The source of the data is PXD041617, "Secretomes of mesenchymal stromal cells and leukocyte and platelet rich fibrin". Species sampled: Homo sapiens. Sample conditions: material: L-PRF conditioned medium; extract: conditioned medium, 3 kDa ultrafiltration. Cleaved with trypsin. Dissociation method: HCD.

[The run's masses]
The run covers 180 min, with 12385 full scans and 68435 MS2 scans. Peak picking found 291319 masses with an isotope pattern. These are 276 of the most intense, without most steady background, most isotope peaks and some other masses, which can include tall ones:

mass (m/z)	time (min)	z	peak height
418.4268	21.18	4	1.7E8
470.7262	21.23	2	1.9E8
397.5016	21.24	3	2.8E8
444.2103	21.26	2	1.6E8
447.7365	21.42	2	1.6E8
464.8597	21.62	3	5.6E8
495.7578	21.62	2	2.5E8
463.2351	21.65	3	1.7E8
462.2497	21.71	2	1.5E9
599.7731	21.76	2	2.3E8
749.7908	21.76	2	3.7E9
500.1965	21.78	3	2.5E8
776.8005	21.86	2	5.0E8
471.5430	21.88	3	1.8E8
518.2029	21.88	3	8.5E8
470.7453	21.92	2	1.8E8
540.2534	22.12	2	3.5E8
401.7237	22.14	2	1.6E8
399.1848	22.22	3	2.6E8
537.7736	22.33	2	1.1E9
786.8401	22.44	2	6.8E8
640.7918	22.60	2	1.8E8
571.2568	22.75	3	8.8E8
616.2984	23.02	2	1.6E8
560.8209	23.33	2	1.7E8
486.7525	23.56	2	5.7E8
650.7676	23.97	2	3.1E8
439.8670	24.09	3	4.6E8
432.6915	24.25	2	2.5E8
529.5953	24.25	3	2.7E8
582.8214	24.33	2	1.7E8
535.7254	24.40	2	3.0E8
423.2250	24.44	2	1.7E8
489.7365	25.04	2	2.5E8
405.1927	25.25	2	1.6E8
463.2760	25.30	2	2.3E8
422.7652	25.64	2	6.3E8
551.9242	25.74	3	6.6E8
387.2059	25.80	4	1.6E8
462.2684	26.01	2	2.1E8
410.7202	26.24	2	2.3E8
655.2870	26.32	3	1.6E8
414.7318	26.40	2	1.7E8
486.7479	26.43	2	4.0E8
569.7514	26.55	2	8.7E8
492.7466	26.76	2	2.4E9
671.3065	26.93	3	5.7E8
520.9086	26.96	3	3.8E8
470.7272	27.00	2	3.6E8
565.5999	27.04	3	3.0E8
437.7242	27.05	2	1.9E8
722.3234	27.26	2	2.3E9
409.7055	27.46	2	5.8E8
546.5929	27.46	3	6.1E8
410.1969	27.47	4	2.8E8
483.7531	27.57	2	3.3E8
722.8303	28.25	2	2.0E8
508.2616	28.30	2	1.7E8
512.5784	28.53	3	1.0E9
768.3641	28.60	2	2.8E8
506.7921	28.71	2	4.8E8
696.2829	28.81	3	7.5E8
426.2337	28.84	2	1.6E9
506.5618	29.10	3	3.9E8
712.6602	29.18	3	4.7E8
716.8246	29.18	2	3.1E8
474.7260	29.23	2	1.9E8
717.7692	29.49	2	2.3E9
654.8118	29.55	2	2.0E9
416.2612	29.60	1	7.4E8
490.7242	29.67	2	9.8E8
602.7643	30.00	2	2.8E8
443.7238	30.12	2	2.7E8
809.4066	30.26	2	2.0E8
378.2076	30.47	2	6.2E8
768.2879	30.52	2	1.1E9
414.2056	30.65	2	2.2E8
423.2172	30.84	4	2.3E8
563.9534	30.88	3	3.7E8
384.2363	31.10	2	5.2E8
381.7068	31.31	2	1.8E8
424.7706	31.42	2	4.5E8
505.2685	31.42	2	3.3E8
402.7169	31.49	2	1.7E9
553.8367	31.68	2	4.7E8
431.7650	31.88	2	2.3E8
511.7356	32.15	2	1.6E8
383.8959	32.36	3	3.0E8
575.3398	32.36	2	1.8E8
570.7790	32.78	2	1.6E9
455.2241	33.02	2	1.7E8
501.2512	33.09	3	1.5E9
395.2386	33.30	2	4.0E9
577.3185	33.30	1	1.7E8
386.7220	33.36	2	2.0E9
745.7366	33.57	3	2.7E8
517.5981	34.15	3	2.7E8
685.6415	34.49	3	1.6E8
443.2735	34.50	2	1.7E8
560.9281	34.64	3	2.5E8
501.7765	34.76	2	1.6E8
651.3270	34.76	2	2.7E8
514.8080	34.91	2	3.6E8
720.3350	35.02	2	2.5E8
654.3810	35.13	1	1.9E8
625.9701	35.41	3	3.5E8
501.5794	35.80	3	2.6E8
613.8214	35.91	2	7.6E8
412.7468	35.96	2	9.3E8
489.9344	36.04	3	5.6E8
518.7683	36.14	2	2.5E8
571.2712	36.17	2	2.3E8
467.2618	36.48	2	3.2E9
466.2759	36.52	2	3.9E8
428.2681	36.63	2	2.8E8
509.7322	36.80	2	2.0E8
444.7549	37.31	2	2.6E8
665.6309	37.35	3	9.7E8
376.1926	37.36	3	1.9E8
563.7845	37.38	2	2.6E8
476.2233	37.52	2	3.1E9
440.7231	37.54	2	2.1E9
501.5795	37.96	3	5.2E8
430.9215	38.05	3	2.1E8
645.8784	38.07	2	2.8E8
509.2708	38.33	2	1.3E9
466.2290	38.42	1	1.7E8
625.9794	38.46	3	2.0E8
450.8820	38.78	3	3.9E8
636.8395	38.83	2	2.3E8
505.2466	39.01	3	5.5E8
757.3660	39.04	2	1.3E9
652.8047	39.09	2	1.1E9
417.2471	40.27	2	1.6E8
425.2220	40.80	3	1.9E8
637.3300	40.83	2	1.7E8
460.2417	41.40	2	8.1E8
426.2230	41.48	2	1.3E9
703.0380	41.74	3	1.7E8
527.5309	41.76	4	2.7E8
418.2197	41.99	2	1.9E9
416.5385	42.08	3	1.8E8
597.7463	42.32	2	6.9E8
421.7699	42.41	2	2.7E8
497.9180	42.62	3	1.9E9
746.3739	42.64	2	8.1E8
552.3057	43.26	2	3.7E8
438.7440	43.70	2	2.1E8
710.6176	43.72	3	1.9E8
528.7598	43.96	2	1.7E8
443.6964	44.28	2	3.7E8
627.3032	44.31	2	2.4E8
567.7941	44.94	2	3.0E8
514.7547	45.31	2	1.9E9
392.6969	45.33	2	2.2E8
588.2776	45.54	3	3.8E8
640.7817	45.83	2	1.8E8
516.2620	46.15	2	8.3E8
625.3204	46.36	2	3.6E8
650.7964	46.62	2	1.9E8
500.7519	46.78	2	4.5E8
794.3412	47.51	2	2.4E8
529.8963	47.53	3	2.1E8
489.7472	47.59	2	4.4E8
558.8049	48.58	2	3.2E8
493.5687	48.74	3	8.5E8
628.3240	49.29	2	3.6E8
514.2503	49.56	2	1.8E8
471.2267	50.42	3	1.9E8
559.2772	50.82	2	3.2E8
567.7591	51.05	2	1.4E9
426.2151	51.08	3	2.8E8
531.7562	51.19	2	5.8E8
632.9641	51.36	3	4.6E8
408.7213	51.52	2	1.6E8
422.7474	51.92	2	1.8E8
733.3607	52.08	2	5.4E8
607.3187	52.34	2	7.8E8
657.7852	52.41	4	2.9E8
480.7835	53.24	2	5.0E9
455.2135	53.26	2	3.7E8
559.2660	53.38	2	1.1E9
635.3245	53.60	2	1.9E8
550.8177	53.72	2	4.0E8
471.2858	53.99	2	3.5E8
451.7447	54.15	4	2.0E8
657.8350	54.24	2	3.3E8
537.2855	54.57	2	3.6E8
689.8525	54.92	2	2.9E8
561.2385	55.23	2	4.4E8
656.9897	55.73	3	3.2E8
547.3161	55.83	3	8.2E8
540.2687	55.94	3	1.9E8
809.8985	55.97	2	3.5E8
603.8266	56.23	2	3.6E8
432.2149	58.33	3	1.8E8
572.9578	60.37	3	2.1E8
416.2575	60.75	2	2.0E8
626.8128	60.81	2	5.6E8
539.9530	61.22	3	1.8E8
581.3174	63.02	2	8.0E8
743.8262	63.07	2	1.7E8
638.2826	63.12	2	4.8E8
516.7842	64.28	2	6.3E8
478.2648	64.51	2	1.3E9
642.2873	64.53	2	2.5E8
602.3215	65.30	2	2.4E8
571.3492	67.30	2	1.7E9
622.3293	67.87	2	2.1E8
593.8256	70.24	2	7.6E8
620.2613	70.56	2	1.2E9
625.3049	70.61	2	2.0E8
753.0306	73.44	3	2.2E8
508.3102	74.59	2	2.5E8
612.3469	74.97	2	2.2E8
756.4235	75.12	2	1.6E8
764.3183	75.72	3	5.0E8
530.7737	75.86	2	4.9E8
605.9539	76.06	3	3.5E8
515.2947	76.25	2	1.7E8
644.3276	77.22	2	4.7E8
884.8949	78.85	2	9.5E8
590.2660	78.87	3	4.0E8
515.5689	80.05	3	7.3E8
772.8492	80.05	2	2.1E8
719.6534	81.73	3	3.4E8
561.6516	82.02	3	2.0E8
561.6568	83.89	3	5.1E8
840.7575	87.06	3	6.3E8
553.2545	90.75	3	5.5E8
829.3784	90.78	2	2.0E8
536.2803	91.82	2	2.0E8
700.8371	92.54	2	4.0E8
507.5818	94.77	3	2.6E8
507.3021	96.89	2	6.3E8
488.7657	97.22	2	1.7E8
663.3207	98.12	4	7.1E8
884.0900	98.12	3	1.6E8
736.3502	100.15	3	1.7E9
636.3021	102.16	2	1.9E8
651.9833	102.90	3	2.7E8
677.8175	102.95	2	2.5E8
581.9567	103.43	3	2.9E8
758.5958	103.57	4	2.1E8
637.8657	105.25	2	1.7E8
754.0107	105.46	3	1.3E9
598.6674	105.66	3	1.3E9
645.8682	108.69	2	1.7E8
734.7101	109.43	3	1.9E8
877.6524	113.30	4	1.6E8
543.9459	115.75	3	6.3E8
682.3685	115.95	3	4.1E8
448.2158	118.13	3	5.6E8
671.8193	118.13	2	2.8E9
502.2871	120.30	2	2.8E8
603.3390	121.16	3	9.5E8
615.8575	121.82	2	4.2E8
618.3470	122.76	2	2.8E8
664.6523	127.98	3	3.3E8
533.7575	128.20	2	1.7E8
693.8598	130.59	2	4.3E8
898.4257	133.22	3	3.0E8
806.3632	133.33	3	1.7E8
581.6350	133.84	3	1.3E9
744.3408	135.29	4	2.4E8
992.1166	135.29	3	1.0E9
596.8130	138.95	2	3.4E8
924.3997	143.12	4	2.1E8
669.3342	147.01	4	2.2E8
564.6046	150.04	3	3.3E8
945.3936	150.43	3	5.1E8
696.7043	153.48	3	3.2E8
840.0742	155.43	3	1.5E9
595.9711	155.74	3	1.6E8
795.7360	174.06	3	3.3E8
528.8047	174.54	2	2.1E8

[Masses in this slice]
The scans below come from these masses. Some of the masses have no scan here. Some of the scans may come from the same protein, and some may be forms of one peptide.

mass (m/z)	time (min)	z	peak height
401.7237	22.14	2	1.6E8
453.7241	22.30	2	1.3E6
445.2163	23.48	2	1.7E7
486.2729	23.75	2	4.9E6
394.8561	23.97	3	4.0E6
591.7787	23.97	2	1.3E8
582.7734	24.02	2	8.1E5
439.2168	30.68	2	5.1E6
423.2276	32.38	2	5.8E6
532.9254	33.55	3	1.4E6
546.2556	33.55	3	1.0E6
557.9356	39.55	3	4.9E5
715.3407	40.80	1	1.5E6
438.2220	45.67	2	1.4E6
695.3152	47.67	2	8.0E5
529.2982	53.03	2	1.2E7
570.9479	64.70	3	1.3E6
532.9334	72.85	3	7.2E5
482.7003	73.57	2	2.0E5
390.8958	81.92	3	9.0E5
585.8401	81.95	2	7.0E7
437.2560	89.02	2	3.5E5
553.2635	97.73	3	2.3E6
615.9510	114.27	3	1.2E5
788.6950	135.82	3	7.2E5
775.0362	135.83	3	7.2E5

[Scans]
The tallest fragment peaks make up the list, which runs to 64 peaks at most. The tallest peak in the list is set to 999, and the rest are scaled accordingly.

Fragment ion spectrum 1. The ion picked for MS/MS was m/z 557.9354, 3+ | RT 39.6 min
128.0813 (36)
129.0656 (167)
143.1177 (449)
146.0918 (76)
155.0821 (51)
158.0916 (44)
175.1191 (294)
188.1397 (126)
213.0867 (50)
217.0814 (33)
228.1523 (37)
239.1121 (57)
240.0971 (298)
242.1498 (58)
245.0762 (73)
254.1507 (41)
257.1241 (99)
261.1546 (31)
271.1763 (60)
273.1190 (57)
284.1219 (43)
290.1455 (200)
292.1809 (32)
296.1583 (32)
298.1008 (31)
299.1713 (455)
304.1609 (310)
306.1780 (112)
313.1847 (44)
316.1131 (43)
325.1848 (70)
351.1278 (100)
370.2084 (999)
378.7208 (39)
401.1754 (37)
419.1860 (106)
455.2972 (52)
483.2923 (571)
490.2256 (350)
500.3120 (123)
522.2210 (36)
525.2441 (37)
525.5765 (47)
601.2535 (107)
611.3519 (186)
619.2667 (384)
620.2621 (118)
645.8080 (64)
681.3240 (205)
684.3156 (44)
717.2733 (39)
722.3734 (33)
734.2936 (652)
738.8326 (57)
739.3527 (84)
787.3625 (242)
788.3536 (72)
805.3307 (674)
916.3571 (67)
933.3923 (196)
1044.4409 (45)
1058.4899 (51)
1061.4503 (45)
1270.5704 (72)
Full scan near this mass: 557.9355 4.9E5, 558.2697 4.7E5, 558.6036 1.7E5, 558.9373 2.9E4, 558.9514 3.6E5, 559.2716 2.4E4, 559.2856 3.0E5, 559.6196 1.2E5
Candidate peptides:
1. [Carbamidomethyl]-IQALQQQADEAEDR - 75%
Fragment ions: 143.1177 is a1 | 158.0916 is y1-NH3 | 175.1191 is y1 | 217.0814 is int. DE-CO | 242.1498 is int. LQ | 245.0762 is int. DE | 257.1241 is int. QQ | 271.1763 is a2 | 273.1190 is y2-NH3 | 290.1455 is y2 | 298.1008 is int. ADE-H2O | 299.1713 is b2 | 313.1847 is int. QAL | 316.1131 is int. ADE | 370.2084 is b3 | 401.1754 is y3-H2O | 419.1860 is y3 | 455.2972 is a4 | 483.2923 is b4 | 490.2256 is y4 | 522.2210 is y9-H2O^2+ | 601.2535 is y5-H2O | 611.3519 is b5 | 619.2667 is y5 | 717.2733 is y6-NH3 | 734.2936 is y6 | 805.3307 is y7 | 916.3571 is y8-NH3 | 933.3923 is y8 | 1061.4503 is y9

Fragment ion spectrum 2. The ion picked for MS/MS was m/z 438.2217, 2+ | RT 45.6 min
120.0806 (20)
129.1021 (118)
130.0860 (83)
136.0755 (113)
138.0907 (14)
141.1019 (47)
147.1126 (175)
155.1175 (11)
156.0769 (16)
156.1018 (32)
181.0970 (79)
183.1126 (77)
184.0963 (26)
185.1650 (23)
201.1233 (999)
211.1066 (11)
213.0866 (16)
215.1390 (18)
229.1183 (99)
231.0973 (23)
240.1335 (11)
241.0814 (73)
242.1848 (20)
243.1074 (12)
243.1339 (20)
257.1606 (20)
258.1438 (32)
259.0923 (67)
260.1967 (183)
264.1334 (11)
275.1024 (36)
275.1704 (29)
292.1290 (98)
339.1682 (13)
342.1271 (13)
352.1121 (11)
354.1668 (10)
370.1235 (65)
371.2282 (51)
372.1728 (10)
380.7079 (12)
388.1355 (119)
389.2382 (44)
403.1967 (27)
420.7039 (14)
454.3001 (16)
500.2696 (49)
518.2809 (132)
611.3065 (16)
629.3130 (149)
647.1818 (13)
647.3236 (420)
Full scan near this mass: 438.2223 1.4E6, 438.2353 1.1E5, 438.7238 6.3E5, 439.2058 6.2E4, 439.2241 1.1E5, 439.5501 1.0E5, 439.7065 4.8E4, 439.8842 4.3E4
Candidate peptides:
1. DLEEELK - 99%
Fragment ions: 129.1021 is y1-H2O | 130.0860 is y1-NH3 | 147.1126 is y1 | 201.1233 is a2 | 211.1066 is b2-H2O | 215.1390 is int. LE-CO | 229.1183 is b2 | 231.0973 is int. EE-CO | 241.0814 is int. EE-H2O | 242.1848 is y2-H2O | 243.1339 is int. LE | 259.0923 is int. EE | 260.1967 is y2 | 354.1668 is int. LEE-H2O | 370.1235 is int. EEE-H2O | 371.2282 is y3-H2O | 372.1728 is int. LEE | 380.7079 is y6^2+ | 388.1355 is int. EEE | 389.2382 is y3 | 500.2696 is y4-H2O | 518.2809 is y4 | 629.3130 is y5-H2O | 647.3236 is y5

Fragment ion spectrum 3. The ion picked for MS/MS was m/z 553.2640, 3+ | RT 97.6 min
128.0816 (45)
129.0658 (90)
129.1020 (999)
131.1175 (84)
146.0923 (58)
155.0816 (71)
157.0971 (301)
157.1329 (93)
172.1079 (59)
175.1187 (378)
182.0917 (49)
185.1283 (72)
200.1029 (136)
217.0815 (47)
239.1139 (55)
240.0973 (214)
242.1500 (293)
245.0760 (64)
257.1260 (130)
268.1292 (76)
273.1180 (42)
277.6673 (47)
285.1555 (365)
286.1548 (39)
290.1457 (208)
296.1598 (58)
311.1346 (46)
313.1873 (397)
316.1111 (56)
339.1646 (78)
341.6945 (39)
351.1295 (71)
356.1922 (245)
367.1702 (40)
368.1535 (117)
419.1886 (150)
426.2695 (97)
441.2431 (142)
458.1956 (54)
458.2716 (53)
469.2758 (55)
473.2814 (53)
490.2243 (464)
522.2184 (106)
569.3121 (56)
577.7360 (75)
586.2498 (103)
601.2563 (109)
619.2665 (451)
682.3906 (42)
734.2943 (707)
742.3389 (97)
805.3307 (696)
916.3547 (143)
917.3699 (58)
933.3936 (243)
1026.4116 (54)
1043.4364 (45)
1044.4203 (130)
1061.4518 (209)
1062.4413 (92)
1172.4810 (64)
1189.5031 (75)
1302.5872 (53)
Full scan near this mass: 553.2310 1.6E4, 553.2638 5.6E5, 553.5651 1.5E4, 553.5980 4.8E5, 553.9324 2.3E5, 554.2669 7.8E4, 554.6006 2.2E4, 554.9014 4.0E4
Candidate peptides:
1. [Carbamyl]-IQALQQQADEAEDR - 80%
Fragment ions: 129.1020 is a1 | 157.0971 is b1 | 157.1329 is int. AL-CO | 172.1079 is int. QA-CO | 175.1187 is y1 | 185.1283 is int. AL | 200.1029 is int. QA | 217.0815 is int. DE-CO | 242.1500 is int. LQ | 245.0760 is int. DE | 257.1260 is int. QQ | 268.1292 is b2-NH3 | 273.1180 is y2-NH3 | 285.1555 is b2 | 290.1457 is y2 | 313.1873 is int. QAL | 316.1111 is int. ADE | 339.1646 is b3-NH3 | 356.1922 is b3 | 419.1886 is y3 | 441.2431 is int. QALQ | 458.1956 is y8-H2O^2+ | 469.2758 is b4 | 490.2243 is y4 | 522.2184 is y9-H2O^2+ | 586.2498 is y10-H2O^2+ | 601.2563 is y5-H2O | 619.2665 is y5 | 734.2943 is y6 | 742.3389 is y13-H2O^2+ | 805.3307 is y7 | 916.3547 is y8-NH3 | 933.3936 is y8 | 1043.4364 is y9-H2O | 1044.4203 is y9-NH3 | 1061.4518 is y9 | 1172.4810 is y10-NH3 | 1189.5031 is y10 | 1302.5872 is y11

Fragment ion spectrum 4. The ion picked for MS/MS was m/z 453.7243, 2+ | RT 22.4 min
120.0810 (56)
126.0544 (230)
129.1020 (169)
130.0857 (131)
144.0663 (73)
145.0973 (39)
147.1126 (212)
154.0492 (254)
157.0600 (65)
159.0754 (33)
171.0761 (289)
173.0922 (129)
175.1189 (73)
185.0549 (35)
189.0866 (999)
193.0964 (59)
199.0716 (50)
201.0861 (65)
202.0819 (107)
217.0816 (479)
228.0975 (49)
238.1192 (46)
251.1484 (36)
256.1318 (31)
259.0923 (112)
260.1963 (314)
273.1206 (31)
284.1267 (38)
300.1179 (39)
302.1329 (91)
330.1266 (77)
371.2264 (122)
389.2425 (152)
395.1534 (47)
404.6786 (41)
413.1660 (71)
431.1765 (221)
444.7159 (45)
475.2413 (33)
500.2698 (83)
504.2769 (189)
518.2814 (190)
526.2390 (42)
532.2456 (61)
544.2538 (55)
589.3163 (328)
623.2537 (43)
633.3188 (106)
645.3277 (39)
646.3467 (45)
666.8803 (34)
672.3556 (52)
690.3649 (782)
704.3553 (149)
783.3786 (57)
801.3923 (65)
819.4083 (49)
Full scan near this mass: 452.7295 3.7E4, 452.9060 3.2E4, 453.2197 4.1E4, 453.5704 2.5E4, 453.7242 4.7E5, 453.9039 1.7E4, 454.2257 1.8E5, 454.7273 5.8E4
Candidate peptides:
1. SETAEELK - 99%
Fragment ions: 129.1020 is y1-H2O | 130.0857 is y1-NH3 | 145.0973 is int. TA-CO | 147.1126 is y1 | 173.0922 is int. TA | 189.0866 is a2 | 199.0716 is b2-H2O | 201.0861 is int. AE | 217.0816 is b2 | 259.0923 is int. EE | 260.1963 is y2 | 300.1179 is b3-H2O | 302.1329 is int. ETA | 330.1266 is int. AEE | 371.2264 is y3-H2O | 389.2425 is y3 | 431.1765 is int. ETAE | 444.7159 is precursor-H2O^2+ | 500.2698 is y4-H2O | 518.2814 is y4 | 589.3163 is y5 | 672.3556 is y6-H2O | 690.3649 is y6 | 801.3923 is y7-H2O | 819.4083 is y7

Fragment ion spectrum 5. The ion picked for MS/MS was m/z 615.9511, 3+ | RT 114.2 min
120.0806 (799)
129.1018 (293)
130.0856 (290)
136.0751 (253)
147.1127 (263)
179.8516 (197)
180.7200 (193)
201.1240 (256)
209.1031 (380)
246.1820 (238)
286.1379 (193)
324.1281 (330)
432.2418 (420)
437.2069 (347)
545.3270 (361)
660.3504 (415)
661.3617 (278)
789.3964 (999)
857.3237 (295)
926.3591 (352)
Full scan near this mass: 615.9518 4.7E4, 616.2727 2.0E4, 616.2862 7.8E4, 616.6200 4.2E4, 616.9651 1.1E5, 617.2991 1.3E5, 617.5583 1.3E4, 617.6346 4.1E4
Candidate peptides:
1. WPEVDDDSIEDLGEVK - 90%
Fragment ions: 129.1018 is y1-H2O | 130.0856 is y1-NH3 | 147.1127 is y1 | 201.1240 is int. SI | 246.1820 is y2 | 286.1379 is int. DLG | 432.2418 is y4 | 545.3270 is y5 | 660.3504 is y6 | 789.3964 is y7 | 857.3237 is b7 | 926.3591 is b8-H2O

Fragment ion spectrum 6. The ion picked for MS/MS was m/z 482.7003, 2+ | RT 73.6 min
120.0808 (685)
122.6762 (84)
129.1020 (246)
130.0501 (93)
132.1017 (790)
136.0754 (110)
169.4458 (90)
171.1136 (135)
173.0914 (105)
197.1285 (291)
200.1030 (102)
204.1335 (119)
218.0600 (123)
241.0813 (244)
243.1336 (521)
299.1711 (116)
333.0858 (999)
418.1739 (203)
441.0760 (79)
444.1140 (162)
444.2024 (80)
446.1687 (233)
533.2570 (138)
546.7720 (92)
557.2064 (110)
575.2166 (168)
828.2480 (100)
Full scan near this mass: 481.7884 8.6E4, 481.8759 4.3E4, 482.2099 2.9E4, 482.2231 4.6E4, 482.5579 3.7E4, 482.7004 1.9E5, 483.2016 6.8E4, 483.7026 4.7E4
Candidate peptides:
1. C[Carbamidomethyl]GDLEEEL - 98%
Fragment ions: 132.1017 is y1 | 218.0600 is b2 | 243.1336 is y2-H2O | 333.0858 is b3 | 418.1739 is a4 | 446.1687 is b4 | 557.2064 is b5-H2O | 575.2166 is b5

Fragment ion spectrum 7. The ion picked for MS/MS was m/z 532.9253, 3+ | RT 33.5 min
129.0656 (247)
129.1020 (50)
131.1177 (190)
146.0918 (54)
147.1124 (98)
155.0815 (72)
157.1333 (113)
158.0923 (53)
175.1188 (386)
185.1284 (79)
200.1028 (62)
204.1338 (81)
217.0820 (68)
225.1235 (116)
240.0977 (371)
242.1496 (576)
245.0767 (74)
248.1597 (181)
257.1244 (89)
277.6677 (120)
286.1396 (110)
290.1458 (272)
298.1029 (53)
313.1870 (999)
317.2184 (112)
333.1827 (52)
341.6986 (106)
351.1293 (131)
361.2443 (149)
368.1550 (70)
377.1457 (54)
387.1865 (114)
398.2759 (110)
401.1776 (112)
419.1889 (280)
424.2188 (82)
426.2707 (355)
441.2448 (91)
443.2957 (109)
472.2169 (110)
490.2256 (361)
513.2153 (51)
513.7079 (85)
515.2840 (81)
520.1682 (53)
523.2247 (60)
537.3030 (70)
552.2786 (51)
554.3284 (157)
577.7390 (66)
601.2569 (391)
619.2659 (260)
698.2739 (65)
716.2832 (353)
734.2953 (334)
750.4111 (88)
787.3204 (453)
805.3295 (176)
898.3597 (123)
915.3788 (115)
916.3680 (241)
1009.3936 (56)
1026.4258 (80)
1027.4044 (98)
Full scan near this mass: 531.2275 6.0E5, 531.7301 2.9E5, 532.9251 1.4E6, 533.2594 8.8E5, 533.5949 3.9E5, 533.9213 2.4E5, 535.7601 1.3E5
Candidate peptides: not identified

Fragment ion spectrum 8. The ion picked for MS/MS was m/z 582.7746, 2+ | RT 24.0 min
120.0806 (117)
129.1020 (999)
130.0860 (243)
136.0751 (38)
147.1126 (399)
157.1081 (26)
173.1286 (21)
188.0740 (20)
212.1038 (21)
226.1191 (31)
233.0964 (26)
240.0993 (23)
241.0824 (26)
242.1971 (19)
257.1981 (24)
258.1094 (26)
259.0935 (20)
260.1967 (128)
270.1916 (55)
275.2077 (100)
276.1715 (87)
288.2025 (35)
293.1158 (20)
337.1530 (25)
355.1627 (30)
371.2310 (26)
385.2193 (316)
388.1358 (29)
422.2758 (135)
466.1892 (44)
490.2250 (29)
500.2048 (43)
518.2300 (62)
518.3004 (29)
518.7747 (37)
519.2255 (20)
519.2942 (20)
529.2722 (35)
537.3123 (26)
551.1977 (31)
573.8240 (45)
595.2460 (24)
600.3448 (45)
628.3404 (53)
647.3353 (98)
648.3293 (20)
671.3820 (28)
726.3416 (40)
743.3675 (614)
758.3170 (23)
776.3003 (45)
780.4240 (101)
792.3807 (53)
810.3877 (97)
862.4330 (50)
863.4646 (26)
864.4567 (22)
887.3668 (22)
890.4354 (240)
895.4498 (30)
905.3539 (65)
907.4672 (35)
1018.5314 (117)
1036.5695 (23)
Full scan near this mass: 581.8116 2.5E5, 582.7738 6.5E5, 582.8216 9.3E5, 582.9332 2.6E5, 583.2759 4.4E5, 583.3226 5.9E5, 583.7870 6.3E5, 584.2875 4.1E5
Candidate peptides:
1. [Glu->pyro-Glu]-EDKYEEEIK - 70%
Fragment ions: 129.1020 is y1-H2O | 130.0860 is y1-NH3 | 136.0751 is imm Y | 147.1126 is y1 | 260.1967 is y2 | 337.1530 is b3-H2O | 355.1627 is b3 | 371.2310 is y3-H2O | 388.1358 is int. EEE | 500.2048 is b4-H2O | 518.2300 is b4 | 551.1977 is int. YEEE | 647.3353 is y5 | 776.3003 is b6 | 792.3807 is y6-H2O | 810.3877 is y6 | 905.3539 is b7

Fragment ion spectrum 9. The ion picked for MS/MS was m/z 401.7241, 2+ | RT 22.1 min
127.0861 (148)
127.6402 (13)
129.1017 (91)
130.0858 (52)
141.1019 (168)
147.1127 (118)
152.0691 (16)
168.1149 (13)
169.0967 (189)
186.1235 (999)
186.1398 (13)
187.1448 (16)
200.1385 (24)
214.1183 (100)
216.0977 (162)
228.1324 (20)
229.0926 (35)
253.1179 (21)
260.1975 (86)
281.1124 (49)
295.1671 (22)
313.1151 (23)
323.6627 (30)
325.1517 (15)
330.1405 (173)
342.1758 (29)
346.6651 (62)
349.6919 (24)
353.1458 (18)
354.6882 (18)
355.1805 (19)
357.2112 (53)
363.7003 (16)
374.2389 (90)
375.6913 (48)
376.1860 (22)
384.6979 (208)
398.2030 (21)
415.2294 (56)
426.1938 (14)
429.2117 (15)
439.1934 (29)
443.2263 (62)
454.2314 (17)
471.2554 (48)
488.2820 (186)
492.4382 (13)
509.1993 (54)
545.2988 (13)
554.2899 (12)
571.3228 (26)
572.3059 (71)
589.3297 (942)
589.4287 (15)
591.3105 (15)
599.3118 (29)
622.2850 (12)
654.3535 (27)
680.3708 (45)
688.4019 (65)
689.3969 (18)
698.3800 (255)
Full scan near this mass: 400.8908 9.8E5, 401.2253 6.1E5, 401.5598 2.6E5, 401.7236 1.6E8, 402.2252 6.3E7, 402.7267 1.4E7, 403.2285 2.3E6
Candidate peptides:
1. NVTNNLK - 99%
Fragment ions: 129.1017 is y1-H2O | 130.0858 is y1-NH3 | 147.1127 is y1 | 186.1235 is a2 | 200.1385 is int. NL-CO | 214.1183 is b2 | 216.0977 is int. TN | 228.1324 is int. NL | 229.0926 is int. NN | 260.1975 is y2 | 295.1671 is y5^2+ | 330.1405 is int. TNN | 342.1758 is int. NNL | 357.2112 is y3-NH3 | 374.2389 is y3 | 429.2117 is b4 | 443.2263 is int. TNNL | 471.2554 is y4-NH3 | 488.2820 is y4 | 571.3228 is y5-H2O | 572.3059 is y5-NH3 | 589.3297 is y5 | 688.4019 is y6

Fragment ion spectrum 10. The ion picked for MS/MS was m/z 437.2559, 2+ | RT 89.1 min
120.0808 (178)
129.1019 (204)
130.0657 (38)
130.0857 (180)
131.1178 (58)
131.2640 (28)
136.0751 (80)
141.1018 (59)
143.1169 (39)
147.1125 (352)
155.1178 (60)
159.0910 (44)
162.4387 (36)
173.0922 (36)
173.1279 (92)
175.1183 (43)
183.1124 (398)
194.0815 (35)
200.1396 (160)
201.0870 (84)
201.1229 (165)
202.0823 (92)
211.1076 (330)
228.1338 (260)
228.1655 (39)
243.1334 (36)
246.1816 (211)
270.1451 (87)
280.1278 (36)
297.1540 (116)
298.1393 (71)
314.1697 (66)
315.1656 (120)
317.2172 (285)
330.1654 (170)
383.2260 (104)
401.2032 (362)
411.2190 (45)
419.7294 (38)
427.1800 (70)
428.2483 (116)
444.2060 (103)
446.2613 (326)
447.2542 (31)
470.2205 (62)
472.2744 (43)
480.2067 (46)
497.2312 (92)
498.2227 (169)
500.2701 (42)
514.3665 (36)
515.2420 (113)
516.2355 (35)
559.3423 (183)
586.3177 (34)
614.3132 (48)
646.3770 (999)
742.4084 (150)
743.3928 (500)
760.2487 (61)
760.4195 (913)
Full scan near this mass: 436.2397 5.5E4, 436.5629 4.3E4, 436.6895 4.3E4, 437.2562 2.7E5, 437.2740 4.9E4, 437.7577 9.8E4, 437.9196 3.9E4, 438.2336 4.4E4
Candidate peptides:
1. LNSLEAVK - 99%
Fragment ions: 129.1019 is y1-H2O | 130.0857 is y1-NH3 | 147.1125 is y1 | 173.0922 is int. EA-CO | 173.1279 is int. SL-CO | 183.1124 is int. SL-H2O | 200.1396 is a2 | 201.0870 is int. EA | 201.1229 is int. SL | 202.0823 is int. NS | 211.1076 is b2-NH3 | 228.1338 is b2 | 243.1334 is int. LE | 246.1816 is y2 | 297.1540 is b3-H2O | 298.1393 is b3-NH3 | 314.1697 is int. LEA | 315.1656 is b3 | 317.2172 is y3 | 330.1654 is int. SLE | 401.2032 is int. SLEA | 411.2190 is b4-NH3 | 428.2483 is b4 | 444.2060 is int. NSLE | 446.2613 is y4 | 559.3423 is y5 | 646.3770 is y6 | 742.4084 is y7-H2O | 743.3928 is y7-NH3 | 760.4195 is y7

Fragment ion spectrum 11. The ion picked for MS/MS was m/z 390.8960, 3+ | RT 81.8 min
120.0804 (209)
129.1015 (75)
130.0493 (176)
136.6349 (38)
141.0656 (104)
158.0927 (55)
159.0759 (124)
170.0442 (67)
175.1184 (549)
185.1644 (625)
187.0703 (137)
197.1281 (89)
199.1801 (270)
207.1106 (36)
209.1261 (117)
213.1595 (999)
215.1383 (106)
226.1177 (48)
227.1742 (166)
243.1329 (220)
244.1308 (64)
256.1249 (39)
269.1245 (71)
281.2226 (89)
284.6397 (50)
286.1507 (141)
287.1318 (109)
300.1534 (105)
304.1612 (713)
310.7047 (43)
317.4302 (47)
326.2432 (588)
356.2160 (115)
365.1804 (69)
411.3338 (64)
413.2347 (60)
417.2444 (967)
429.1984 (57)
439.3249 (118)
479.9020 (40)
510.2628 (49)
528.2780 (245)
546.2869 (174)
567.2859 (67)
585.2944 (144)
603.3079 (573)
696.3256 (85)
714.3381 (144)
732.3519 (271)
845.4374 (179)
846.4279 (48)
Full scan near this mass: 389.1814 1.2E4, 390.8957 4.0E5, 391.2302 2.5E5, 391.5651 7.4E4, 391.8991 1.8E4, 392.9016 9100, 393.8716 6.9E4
Candidate peptides:
1. LVILEGELER - 99%
Fragment ions: 158.0927 is y1-NH3 | 159.0759 is int. EG-CO | 175.1184 is y1 | 185.1644 is a2 | 187.0703 is int. EG | 199.1801 is int. IL-CO | 209.1261 is y3^2+ | 213.1595 is b2 | 215.1383 is int. LE-CO | 227.1742 is int. IL | 243.1329 is int. LE | 286.1507 is y2-H2O | 287.1318 is y2-NH3 | 300.1534 is int. LEG | 304.1612 is y2 | 326.2432 is b3 | 356.2160 is int. ILE | 411.3338 is a4 | 417.2444 is y3 | 429.1984 is int. LEGE | 439.3249 is b4 | 528.2780 is y4-H2O | 546.2869 is y4 | 585.2944 is y5-H2O | 603.3079 is y5 | 714.3381 is y6-H2O | 732.3519 is y6 | 845.4374 is y7

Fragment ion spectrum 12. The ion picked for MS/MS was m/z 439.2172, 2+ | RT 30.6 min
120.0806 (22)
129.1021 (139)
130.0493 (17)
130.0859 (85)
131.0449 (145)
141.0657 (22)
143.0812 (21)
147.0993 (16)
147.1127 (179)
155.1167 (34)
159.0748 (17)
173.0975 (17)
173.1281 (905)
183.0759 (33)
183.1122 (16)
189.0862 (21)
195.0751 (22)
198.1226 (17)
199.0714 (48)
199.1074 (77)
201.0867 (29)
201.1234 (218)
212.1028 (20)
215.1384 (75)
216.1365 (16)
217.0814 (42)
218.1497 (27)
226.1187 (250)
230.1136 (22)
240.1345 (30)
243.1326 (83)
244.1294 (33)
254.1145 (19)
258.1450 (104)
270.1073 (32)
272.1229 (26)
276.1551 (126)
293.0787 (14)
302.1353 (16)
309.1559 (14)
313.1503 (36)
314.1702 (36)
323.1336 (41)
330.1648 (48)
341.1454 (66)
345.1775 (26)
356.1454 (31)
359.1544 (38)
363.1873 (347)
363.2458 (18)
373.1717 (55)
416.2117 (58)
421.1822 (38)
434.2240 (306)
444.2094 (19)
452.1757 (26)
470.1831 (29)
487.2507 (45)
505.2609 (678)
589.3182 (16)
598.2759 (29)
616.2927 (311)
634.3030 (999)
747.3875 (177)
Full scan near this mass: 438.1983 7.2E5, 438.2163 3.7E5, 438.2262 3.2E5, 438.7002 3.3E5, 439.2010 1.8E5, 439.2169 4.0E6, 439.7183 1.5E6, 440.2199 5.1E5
Candidate peptides:
1. [Carbamyl]-SLEAASEK - 90%
Fragment ions: 129.1021 is y1-H2O | 130.0859 is y1-NH3 | 131.0449 is b1 | 141.0657 is int. AS-H2O | 143.0812 is int. AA | 147.1127 is y1 | 159.0748 is int. AS | 183.0759 is int. EA-H2O | 189.0862 is int. SE-CO | 199.0714 is int. SE-H2O | 201.0867 is int. EA | 212.1028 is int. AAS-H2O | 215.1384 is int. LE-CO | 216.1365 is a2 | 217.0814 is int. SE | 226.1187 is b2-H2O | 230.1136 is int. AAS | 243.1326 is int. LE | 244.1294 is b2 | 254.1145 is int. EAA-H2O | 258.1450 is y2-H2O | 272.1229 is int. EAA | 276.1551 is y2 | 314.1702 is int. LEA | 345.1775 is a3 | 359.1544 is int. EAAS | 363.1873 is y3 | 373.1717 is b3 | 416.2117 is y4-H2O | 434.2240 is y4 | 444.2094 is b4 | 487.2507 is y5-H2O | 505.2609 is y5 | 616.2927 is y6-H2O | 634.3030 is y6 | 747.3875 is y7

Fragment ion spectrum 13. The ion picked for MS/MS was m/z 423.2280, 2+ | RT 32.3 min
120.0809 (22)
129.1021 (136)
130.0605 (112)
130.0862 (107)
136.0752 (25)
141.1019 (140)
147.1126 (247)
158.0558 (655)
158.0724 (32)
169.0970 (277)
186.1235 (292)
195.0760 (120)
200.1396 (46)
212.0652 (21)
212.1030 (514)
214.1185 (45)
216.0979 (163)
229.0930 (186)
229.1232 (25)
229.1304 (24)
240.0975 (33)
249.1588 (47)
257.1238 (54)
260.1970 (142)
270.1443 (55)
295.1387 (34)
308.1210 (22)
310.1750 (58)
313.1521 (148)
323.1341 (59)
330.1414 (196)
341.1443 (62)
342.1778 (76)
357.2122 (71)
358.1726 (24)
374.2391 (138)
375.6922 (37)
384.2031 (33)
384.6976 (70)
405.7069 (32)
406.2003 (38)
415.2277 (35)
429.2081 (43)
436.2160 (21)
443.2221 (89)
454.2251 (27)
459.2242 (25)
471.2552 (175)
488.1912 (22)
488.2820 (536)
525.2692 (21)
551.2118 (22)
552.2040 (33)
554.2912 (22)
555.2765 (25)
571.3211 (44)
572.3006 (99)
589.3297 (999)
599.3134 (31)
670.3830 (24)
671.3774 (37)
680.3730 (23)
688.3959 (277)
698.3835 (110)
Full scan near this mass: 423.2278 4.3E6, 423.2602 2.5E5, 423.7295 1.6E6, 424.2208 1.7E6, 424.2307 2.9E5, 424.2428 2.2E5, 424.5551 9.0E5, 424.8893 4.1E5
Compared with scan 9, the neutral mass is about 43.01 Da heavier. The peaks in common include that scan's y1, y2, y3, y4, y5 and y6. Moved by the same mass: that scan's b2 to 257.1238.
Candidate peptides:
1. [Carbamyl]-NVTNNLK - 90%
Fragment ions: 129.1021 is y1-H2O | 130.0605 is a1 | 130.0862 is y1-NH3 | 147.1126 is y1 | 158.0558 is b1 | 216.0979 is int. TN | 229.0930 is int. NN | 229.1304 is a2 | 240.0975 is b2-NH3 | 257.1238 is b2 | 260.1970 is y2 | 330.1414 is int. TNN | 341.1443 is b3-NH3 | 342.1778 is int. NNL | 357.2122 is y3-NH3 | 358.1726 is b3 | 374.2391 is y3 | 429.2081 is int. VTNN | 443.2221 is int. TNNL | 471.2552 is y4-NH3 | 488.2820 is y4 | 571.3211 is y5-H2O | 572.3006 is y5-NH3 | 589.3297 is y5 | 670.3830 is y6-H2O | 671.3774 is y6-NH3 | 688.3959 is y6

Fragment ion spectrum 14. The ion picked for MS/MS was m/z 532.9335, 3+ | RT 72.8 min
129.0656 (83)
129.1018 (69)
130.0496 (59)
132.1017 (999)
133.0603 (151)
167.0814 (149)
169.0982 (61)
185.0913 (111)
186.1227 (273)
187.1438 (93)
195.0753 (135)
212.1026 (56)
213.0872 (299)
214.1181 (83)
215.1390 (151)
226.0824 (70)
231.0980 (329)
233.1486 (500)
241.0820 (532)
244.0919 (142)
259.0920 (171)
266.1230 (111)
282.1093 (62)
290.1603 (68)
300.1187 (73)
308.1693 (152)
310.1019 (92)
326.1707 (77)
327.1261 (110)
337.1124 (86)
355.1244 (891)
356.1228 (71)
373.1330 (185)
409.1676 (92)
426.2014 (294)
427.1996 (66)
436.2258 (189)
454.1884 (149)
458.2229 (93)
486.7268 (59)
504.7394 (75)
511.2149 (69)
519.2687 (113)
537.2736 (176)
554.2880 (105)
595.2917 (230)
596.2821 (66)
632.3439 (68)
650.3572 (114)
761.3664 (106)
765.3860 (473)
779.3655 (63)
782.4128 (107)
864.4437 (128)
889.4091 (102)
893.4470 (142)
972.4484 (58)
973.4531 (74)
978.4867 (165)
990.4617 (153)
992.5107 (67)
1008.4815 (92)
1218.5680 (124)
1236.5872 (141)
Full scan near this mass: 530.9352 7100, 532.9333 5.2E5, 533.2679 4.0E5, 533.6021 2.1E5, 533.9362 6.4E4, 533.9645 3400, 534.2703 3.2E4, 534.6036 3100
Candidate peptides:
1. EENVGLHQTLDQTL - 99%
Fragment ions: 132.1017 is y1 | 186.1227 is int. NV-CO | 214.1181 is int. NV | 215.1390 is y2-H2O | 226.0824 is int. EN-H2O | 231.0980 is a2 | 233.1486 is y2 | 241.0820 is b2-H2O | 244.0919 is int. EN | 259.0920 is b2 | 266.1230 is int. HQ | 308.1693 is int. GLH | 355.1244 is b3-H2O | 373.1330 is b3 | 436.2258 is int. GLHQ | 454.1884 is b4-H2O | 458.2229 is y4-H2O | 504.7394 is b9^2+ | 511.2149 is b5-H2O | 554.2880 is y10-H2O^2+ | 779.3655 is b7 | 889.4091 is b8-H2O | 990.4617 is b9-H2O | 1008.4815 is b9 | 1218.5680 is b11-H2O | 1236.5872 is b11

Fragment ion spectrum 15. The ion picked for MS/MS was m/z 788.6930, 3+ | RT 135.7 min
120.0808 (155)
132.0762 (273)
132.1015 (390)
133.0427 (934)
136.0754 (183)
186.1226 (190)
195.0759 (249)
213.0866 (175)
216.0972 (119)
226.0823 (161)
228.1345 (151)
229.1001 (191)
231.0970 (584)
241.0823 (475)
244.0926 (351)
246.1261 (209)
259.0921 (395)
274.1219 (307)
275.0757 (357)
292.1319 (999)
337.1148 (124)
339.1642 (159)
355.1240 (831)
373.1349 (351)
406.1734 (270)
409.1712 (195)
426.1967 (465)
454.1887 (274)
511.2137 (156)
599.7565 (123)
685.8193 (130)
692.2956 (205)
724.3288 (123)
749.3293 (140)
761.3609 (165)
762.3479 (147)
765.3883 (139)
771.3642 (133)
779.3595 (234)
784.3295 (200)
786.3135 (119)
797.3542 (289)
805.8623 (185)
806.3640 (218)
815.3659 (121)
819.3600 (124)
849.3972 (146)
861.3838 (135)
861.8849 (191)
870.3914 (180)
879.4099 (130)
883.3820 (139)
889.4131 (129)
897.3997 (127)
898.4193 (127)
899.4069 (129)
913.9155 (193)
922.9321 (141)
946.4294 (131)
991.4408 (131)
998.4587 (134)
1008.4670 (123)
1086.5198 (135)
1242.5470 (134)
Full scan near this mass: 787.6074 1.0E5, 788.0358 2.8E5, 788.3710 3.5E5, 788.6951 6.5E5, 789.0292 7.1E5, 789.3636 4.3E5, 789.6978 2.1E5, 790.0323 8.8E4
Candidate peptides:
1. EENVGLHQTLDQTLNELNC[Carbamidomethyl]I, carrying an aluminium ion in place of three protons (+23.958 Da) at an undetermined site - 40%
Fragment ions: 132.1015 is y1 | 133.0427 is imm C(cam) | 231.0970 is a2 | 241.0823 is b2-H2O | 259.0921 is b2 | 274.1219 is y2-H2O | 292.1319 is y2 | 355.1240 is b3-H2O | 373.1349 is b3 | 406.1734 is y3 | 454.1887 is b4-H2O | 511.2137 is b5-H2O | 761.3609 is b7-H2O | 762.3479 is b7-NH3 | 779.3595 is b7 | 861.8849 is y14^2+ | 889.4131 is b8-H2O | 991.4408 is b9-NH3 | 1008.4670 is b9

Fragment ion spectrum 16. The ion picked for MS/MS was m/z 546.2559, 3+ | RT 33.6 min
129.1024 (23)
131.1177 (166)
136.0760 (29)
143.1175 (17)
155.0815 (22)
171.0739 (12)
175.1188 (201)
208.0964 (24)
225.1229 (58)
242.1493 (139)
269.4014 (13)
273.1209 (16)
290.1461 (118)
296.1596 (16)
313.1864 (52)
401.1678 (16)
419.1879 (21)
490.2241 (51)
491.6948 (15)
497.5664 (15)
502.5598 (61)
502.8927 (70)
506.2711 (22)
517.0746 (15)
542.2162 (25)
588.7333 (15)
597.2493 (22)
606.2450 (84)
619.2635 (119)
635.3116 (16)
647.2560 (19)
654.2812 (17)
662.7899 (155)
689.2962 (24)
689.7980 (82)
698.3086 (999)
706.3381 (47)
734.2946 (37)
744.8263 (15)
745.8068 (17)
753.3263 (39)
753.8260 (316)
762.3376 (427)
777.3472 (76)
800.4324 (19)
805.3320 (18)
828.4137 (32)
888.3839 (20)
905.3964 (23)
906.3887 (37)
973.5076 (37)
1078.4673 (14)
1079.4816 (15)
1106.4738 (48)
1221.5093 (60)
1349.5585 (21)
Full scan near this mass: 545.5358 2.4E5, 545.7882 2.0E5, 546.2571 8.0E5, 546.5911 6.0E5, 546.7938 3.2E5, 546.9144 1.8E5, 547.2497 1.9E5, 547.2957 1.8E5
Candidate peptides: no peptide assigned

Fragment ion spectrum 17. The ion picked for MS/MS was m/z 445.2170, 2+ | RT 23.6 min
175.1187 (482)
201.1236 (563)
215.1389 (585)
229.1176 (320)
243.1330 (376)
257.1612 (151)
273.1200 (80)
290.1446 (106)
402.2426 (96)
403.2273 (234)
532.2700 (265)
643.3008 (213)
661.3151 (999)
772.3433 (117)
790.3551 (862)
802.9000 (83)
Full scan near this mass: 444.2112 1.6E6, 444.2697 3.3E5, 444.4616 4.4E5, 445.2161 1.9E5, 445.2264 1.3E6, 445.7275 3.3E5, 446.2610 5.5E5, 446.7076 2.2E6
Candidate peptides:
1. VEEELDR - 99%
Fragment ions: 175.1187 is y1 | 201.1236 is a2 | 215.1389 is int. EL-CO | 229.1176 is b2 | 243.1330 is int. EL | 273.1200 is y2-NH3 | 290.1446 is y2 | 403.2273 is y3 | 532.2700 is y4 | 643.3008 is y5-H2O | 661.3151 is y5 | 772.3433 is y6-H2O | 790.3551 is y6

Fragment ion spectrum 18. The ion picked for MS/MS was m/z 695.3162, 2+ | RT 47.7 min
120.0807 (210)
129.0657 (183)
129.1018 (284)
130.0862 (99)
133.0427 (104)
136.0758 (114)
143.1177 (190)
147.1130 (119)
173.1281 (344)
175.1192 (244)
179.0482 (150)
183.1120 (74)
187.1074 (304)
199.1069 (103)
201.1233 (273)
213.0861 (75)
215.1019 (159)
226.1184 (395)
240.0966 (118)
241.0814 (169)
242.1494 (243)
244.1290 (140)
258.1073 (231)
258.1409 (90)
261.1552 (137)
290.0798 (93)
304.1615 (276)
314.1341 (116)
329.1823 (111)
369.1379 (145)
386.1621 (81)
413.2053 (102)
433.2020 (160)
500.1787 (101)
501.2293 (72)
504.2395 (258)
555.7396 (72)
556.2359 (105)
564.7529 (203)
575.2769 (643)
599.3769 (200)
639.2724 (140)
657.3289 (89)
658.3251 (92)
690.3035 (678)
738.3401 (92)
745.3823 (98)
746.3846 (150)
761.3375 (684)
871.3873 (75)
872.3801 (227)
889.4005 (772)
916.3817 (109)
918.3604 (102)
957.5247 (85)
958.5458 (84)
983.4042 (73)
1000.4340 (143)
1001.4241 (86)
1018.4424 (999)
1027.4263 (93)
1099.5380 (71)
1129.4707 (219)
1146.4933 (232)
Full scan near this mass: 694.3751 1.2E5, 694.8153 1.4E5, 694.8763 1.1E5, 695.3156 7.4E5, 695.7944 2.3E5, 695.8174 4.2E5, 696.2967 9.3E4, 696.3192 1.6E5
Candidate peptides:
1. [Carbamyl]-SLQEQADAAEER - 90%
Fragment ions: 175.1192 is y1 | 226.1184 is b2-H2O | 240.0966 is int. QE-H2O | 242.1494 is int. LQ | 244.1290 is b2 | 258.1073 is int. QE | 304.1615 is y2 | 433.2020 is y3 | 501.2293 is b4 | 504.2395 is y4 | 564.7529 is y10-H2O^2+ | 575.2769 is y5 | 690.3035 is y6 | 761.3375 is y7 | 871.3873 is y8-H2O | 872.3801 is y8-NH3 | 889.4005 is y8 | 1000.4340 is y9-H2O | 1001.4241 is y9-NH3 | 1018.4424 is y9 | 1129.4707 is y10-NH3 | 1146.4933 is y10

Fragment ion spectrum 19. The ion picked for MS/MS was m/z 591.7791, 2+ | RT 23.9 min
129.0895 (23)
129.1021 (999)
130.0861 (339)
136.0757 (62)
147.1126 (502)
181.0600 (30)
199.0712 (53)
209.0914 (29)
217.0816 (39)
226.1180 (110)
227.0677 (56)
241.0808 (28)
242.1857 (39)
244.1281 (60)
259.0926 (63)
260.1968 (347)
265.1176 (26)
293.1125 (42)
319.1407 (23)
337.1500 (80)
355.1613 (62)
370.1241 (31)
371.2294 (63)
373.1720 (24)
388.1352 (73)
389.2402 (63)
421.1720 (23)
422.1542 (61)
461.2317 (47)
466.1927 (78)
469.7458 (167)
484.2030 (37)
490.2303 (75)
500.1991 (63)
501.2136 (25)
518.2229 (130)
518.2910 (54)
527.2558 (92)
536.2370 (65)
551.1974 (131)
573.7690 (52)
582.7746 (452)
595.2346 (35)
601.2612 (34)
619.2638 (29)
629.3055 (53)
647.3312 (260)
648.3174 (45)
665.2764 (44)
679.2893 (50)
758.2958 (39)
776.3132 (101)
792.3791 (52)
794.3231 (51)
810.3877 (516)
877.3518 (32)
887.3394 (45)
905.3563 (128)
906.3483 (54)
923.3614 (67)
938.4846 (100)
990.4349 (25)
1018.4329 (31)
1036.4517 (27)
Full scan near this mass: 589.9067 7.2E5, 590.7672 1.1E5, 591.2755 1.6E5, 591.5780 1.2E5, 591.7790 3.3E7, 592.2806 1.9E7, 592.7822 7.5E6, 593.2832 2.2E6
Candidate peptides:
1. EDKYEEEIK - 99%
Fragment ions: 129.1021 is y1-H2O | 130.0861 is y1-NH3 | 136.0757 is imm Y | 147.1126 is y1 | 217.0816 is a2 | 227.0677 is b2-H2O | 241.0808 is int. EE-H2O | 242.1857 is y2-H2O | 244.1281 is int. DK | 259.0926 is int. EE | 260.1968 is y2 | 265.1176 is int. YE-CO | 293.1125 is int. YE | 355.1613 is b3-H2O | 370.1241 is int. EEE-H2O | 371.2294 is y3-H2O | 373.1720 is b3 | 388.1352 is int. EEE | 389.2402 is y3 | 422.1542 is int. YEE | 461.2317 is y7-NH3^2+ | 469.7458 is y7^2+ | 518.2229 is b4-H2O | 527.2558 is y8^2+ | 536.2370 is b4 | 551.1974 is int. YEEE | 582.7746 is precursor-H2O^2+ | 647.3312 is y5 | 665.2764 is b5 | 776.3132 is b6-H2O | 792.3791 is y6-H2O | 794.3231 is b6 | 810.3877 is y6 | 905.3563 is b7-H2O | 906.3483 is b7-NH3 | 923.3614 is b7 | 938.4846 is y7 | 1018.4329 is b8-H2O | 1036.4517 is b8

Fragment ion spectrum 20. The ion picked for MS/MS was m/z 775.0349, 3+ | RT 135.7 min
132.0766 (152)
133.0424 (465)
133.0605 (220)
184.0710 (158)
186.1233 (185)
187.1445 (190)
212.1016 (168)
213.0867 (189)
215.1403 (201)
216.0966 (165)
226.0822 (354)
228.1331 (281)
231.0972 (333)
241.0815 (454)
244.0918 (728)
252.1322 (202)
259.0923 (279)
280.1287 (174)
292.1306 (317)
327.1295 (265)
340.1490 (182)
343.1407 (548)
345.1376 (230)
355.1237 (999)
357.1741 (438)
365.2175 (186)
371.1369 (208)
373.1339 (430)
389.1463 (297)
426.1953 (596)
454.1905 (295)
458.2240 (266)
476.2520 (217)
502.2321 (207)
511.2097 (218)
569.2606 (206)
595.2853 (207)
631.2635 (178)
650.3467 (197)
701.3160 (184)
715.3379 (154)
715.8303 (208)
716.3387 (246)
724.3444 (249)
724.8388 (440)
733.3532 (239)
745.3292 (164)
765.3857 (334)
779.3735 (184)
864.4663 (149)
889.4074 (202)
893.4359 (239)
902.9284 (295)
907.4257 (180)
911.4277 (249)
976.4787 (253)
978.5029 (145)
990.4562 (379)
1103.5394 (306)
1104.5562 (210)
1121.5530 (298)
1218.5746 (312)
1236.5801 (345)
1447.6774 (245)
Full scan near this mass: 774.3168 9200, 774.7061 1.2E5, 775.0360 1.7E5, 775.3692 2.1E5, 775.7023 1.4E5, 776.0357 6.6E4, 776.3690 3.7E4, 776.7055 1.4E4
Compared with scan 14, this peptide measures about 726.30 Da heavier. Shared peaks include that scan's b2, b3, b7 and b11.
Candidate peptides:
1. EENVGLHQTLDQTLNELN[Ammonia-loss]C[Carbamidomethyl]I - 75%
Fragment ions: 133.0424 is imm C(cam) | 187.1445 is int. TL-CO | 215.1403 is int. TL | 216.0966 is int. EN-CO | 226.0822 is int. EN-H2O | 228.1331 is int. LN | 231.0972 is a2 | 241.0815 is b2-H2O | 244.0918 is int. EN | 259.0923 is b2 | 292.1306 is y2 | 340.1490 is int. ELN[Ammonia-loss] | 345.1376 is a3 | 355.1237 is b3-H2O | 357.1741 is int. LDQ | 371.1369 is y3-H2O | 373.1339 is b3 | 389.1463 is y3 | 454.1905 is b4-H2O | 458.2240 is int. QTLD | 502.2321 is y4 | 511.2097 is b5-H2O | 631.2635 is y5 | 724.3444 is b13-H2O^2+ | 724.8388 is b13-NH3^2+ | 733.3532 is b13^2+ | 745.3292 is y6 | 779.3735 is b7 | 889.4074 is b8-H2O | 902.9284 is b16-NH3^2+ | 907.4257 is b8 | 911.4277 is b16^2+ | 990.4562 is b9-H2O | 1103.5394 is b10-H2O | 1121.5530 is b10 | 1218.5746 is b11-H2O | 1236.5801 is b11 | 1447.6774 is b13-H2O

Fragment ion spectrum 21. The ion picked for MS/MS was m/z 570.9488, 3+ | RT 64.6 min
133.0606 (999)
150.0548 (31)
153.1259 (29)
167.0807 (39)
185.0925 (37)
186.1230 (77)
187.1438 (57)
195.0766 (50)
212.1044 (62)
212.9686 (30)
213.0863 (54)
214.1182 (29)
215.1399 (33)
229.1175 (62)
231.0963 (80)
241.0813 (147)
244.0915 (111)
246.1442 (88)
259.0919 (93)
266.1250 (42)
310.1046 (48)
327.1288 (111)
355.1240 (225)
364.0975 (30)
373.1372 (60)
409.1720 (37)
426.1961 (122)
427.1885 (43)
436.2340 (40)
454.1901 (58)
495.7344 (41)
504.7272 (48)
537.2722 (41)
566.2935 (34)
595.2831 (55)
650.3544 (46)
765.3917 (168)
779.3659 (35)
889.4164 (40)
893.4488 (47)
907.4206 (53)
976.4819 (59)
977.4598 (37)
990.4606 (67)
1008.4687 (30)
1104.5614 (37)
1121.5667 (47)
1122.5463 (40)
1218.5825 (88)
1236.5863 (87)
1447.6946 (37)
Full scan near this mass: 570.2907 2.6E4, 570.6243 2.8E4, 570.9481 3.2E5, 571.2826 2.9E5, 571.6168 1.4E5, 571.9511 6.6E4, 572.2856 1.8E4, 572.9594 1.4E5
Against scan 14, this peptide measures about 114.05 Da heavier. Recurring here: that scan's b2, b3, b7, b9 and b11. Moved by the same mass: scan 14's y1 to 246.1442 (y2 here).
Candidate peptides:
1. EENVGLHQTLDQTLN - 99%
Fragment ions: 133.0606 is y1 | 186.1230 is int. NV-CO | 187.1438 is int. TL-CO | 214.1182 is int. NV | 215.1399 is int. TL | 229.1175 is y2-NH3 | 231.0963 is a2 | 241.0813 is b2-H2O | 244.0915 is int. EN | 246.1442 is y2 | 259.0919 is b2 | 266.1250 is int. HQ | 355.1240 is b3-H2O | 373.1372 is b3 | 454.1901 is b4-H2O | 495.7344 is b9-H2O^2+ | 779.3659 is b7 | 889.4164 is b8-H2O | 907.4206 is b8 | 990.4606 is b9-H2O | 1008.4687 is b9 | 1121.5667 is b10 | 1218.5825 is b11-H2O | 1236.5863 is b11 | 1447.6946 is b13-H2O

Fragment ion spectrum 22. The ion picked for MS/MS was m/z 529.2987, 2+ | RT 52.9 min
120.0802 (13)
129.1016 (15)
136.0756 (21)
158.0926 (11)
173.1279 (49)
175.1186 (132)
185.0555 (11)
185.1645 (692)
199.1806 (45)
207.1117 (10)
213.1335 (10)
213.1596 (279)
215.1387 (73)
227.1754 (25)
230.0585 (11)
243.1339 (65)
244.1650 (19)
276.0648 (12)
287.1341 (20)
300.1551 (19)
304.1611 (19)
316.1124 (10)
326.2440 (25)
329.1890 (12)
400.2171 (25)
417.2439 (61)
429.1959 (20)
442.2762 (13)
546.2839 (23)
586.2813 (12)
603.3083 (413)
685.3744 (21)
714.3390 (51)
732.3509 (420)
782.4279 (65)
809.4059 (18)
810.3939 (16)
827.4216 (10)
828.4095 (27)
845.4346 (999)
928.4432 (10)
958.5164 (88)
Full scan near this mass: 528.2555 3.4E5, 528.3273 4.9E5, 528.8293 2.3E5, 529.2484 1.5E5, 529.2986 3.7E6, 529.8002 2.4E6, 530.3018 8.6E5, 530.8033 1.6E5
Against scan 11, this peptide measures about 113.08 Da lighter. The peaks in common include that scan's y1, y2, y3, y4, y5, y6 and y7. Shifted by that mass: that scan's b3 to 213.1596 (b2 here), b4 to 326.2440 (b3 here).
Candidate peptides:
1. VILEGELER - 99%
Fragment ions: 158.0926 is y1-NH3 | 175.1186 is y1 | 185.1645 is a2 | 199.1806 is int. IL-CO | 213.1596 is b2 | 215.1387 is int. LE-CO | 227.1754 is int. IL | 243.1339 is int. LE | 287.1341 is y2-NH3 | 300.1551 is int. LEG | 304.1611 is y2 | 316.1124 is int. EGE | 326.2440 is b3 | 400.2171 is y3-NH3 | 417.2439 is y3 | 429.1959 is int. LEGE | 546.2839 is y4 | 586.2813 is y5-NH3 | 603.3083 is y5 | 714.3390 is y6-H2O | 732.3509 is y6 | 827.4216 is y7-H2O | 828.4095 is y7-NH3 | 845.4346 is y7 | 958.5164 is y8

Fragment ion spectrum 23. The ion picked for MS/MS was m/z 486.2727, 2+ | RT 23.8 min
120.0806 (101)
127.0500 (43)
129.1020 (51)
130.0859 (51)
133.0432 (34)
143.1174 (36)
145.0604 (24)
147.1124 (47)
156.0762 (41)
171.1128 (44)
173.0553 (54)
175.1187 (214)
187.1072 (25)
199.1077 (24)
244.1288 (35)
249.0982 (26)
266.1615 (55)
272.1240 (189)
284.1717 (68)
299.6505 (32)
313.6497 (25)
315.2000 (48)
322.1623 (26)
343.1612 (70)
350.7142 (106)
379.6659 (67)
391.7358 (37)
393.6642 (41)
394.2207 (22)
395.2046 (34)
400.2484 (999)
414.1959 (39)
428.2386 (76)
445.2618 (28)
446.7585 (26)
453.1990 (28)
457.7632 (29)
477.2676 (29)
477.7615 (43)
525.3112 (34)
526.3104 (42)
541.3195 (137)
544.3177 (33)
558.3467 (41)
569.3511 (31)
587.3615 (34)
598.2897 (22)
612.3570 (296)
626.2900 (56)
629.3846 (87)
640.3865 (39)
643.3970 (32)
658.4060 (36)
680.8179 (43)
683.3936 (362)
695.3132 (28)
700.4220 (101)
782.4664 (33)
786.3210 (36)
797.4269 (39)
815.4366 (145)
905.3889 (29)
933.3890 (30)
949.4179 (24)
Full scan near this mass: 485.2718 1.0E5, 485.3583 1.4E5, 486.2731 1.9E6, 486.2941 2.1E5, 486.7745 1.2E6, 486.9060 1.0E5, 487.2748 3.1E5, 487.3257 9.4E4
Candidate peptides:
1. GDVAALNRR - 99%
Fragment ions: 143.1174 is int. VA-CO | 145.0604 is a2 | 171.1128 is int. VA | 173.0553 is b2 | 175.1187 is y1 | 244.1288 is a3 | 272.1240 is b3 | 343.1612 is b4 | 350.7142 is y6^2+ | 391.7358 is y7-NH3^2+ | 400.2484 is y7^2+ | 414.1959 is b5 | 428.2386 is y3-NH3 | 445.2618 is y3 | 457.7632 is y8^2+ | 477.2676 is precursor-H2O^2+ | 477.7615 is precursor-NH3^2+ | 541.3195 is y4-NH3 | 558.3467 is y4 | 612.3570 is y5-NH3 | 629.3846 is y5 | 683.3936 is y6-NH3 | 700.4220 is y6 | 782.4664 is y7-NH3 | 797.4269 is b8

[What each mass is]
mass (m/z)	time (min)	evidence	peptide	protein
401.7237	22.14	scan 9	NVTNNLK	TPM4 (or a close relative)
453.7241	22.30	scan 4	SETAEELK	APOL1
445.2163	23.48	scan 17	VEEELDR	TPM4 (or a close relative)
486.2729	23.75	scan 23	GDVAALNRR	TPM4
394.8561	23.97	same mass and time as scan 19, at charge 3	EDKYEEEIK	TPM4 (or a close relative)
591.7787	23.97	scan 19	EDKYEEEIK	TPM4 (or a close relative)
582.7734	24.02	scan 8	[Glu->pyro-Glu]-EDKYEEEIK (uncertain)	TPM4 (or a close relative), if the peptide is right
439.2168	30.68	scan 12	[Carbamyl]-SLEAASEK	TPM4
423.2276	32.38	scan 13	[Carbamyl]-NVTNNLK	TPM4 (or a close relative)
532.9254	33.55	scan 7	unassigned	-
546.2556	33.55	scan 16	unassigned	-
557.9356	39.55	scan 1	[Carbamidomethyl]-IQALQQQADEAEDR (uncertain)	TPM4, if the peptide is right
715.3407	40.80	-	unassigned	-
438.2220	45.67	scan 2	DLEEELK	TPM4 (or a close relative)
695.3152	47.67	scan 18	[Carbamyl]-SLQEQADAAEER	a variant or close relative of TPM4
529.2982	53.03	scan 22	VILEGELER	TPM4 (or a close relative)
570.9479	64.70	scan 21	EENVGLHQTLDQTLN	TPM4
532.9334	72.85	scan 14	EENVGLHQTLDQTL	TPM4
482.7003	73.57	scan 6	C[Carbamidomethyl]GDLEEEL	TPM4 (or a close relative)
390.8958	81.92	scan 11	LVILEGELER	TPM4 (or a close relative)
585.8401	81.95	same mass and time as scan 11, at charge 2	LVILEGELER	TPM4 (or a close relative)
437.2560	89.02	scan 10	LNSLEAVK	TPM4
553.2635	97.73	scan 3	[Carbamyl]-IQALQQQADEAEDR (uncertain)	TPM4, if the peptide is right
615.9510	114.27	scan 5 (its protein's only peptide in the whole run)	WPEVDDDSIEDLGEVK	DENR (rests on one peptide)
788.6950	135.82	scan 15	EENVGLHQTLDQTLNELNC[Carbamidomethyl]I with an aluminium ion in place of three protons (+23.958 Da) (unlocalised) (only a guess)	TPM4, if the peptide is right
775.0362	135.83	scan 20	EENVGLHQTLDQTLNELN[Ammonia-loss]C[Carbamidomethyl]I (uncertain)	TPM4, if the peptide is right

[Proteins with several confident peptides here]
- Scans 2, 6, 9, 10, 11, 12, 13, 14, 17, 18, 19, 21, 22 and 23: 13 peptides of Tropomyosin alpha-4 chain (TPM4, P67936) or of its close relatives. Scans 1, 3, 8, 15 and 20 may belong here too.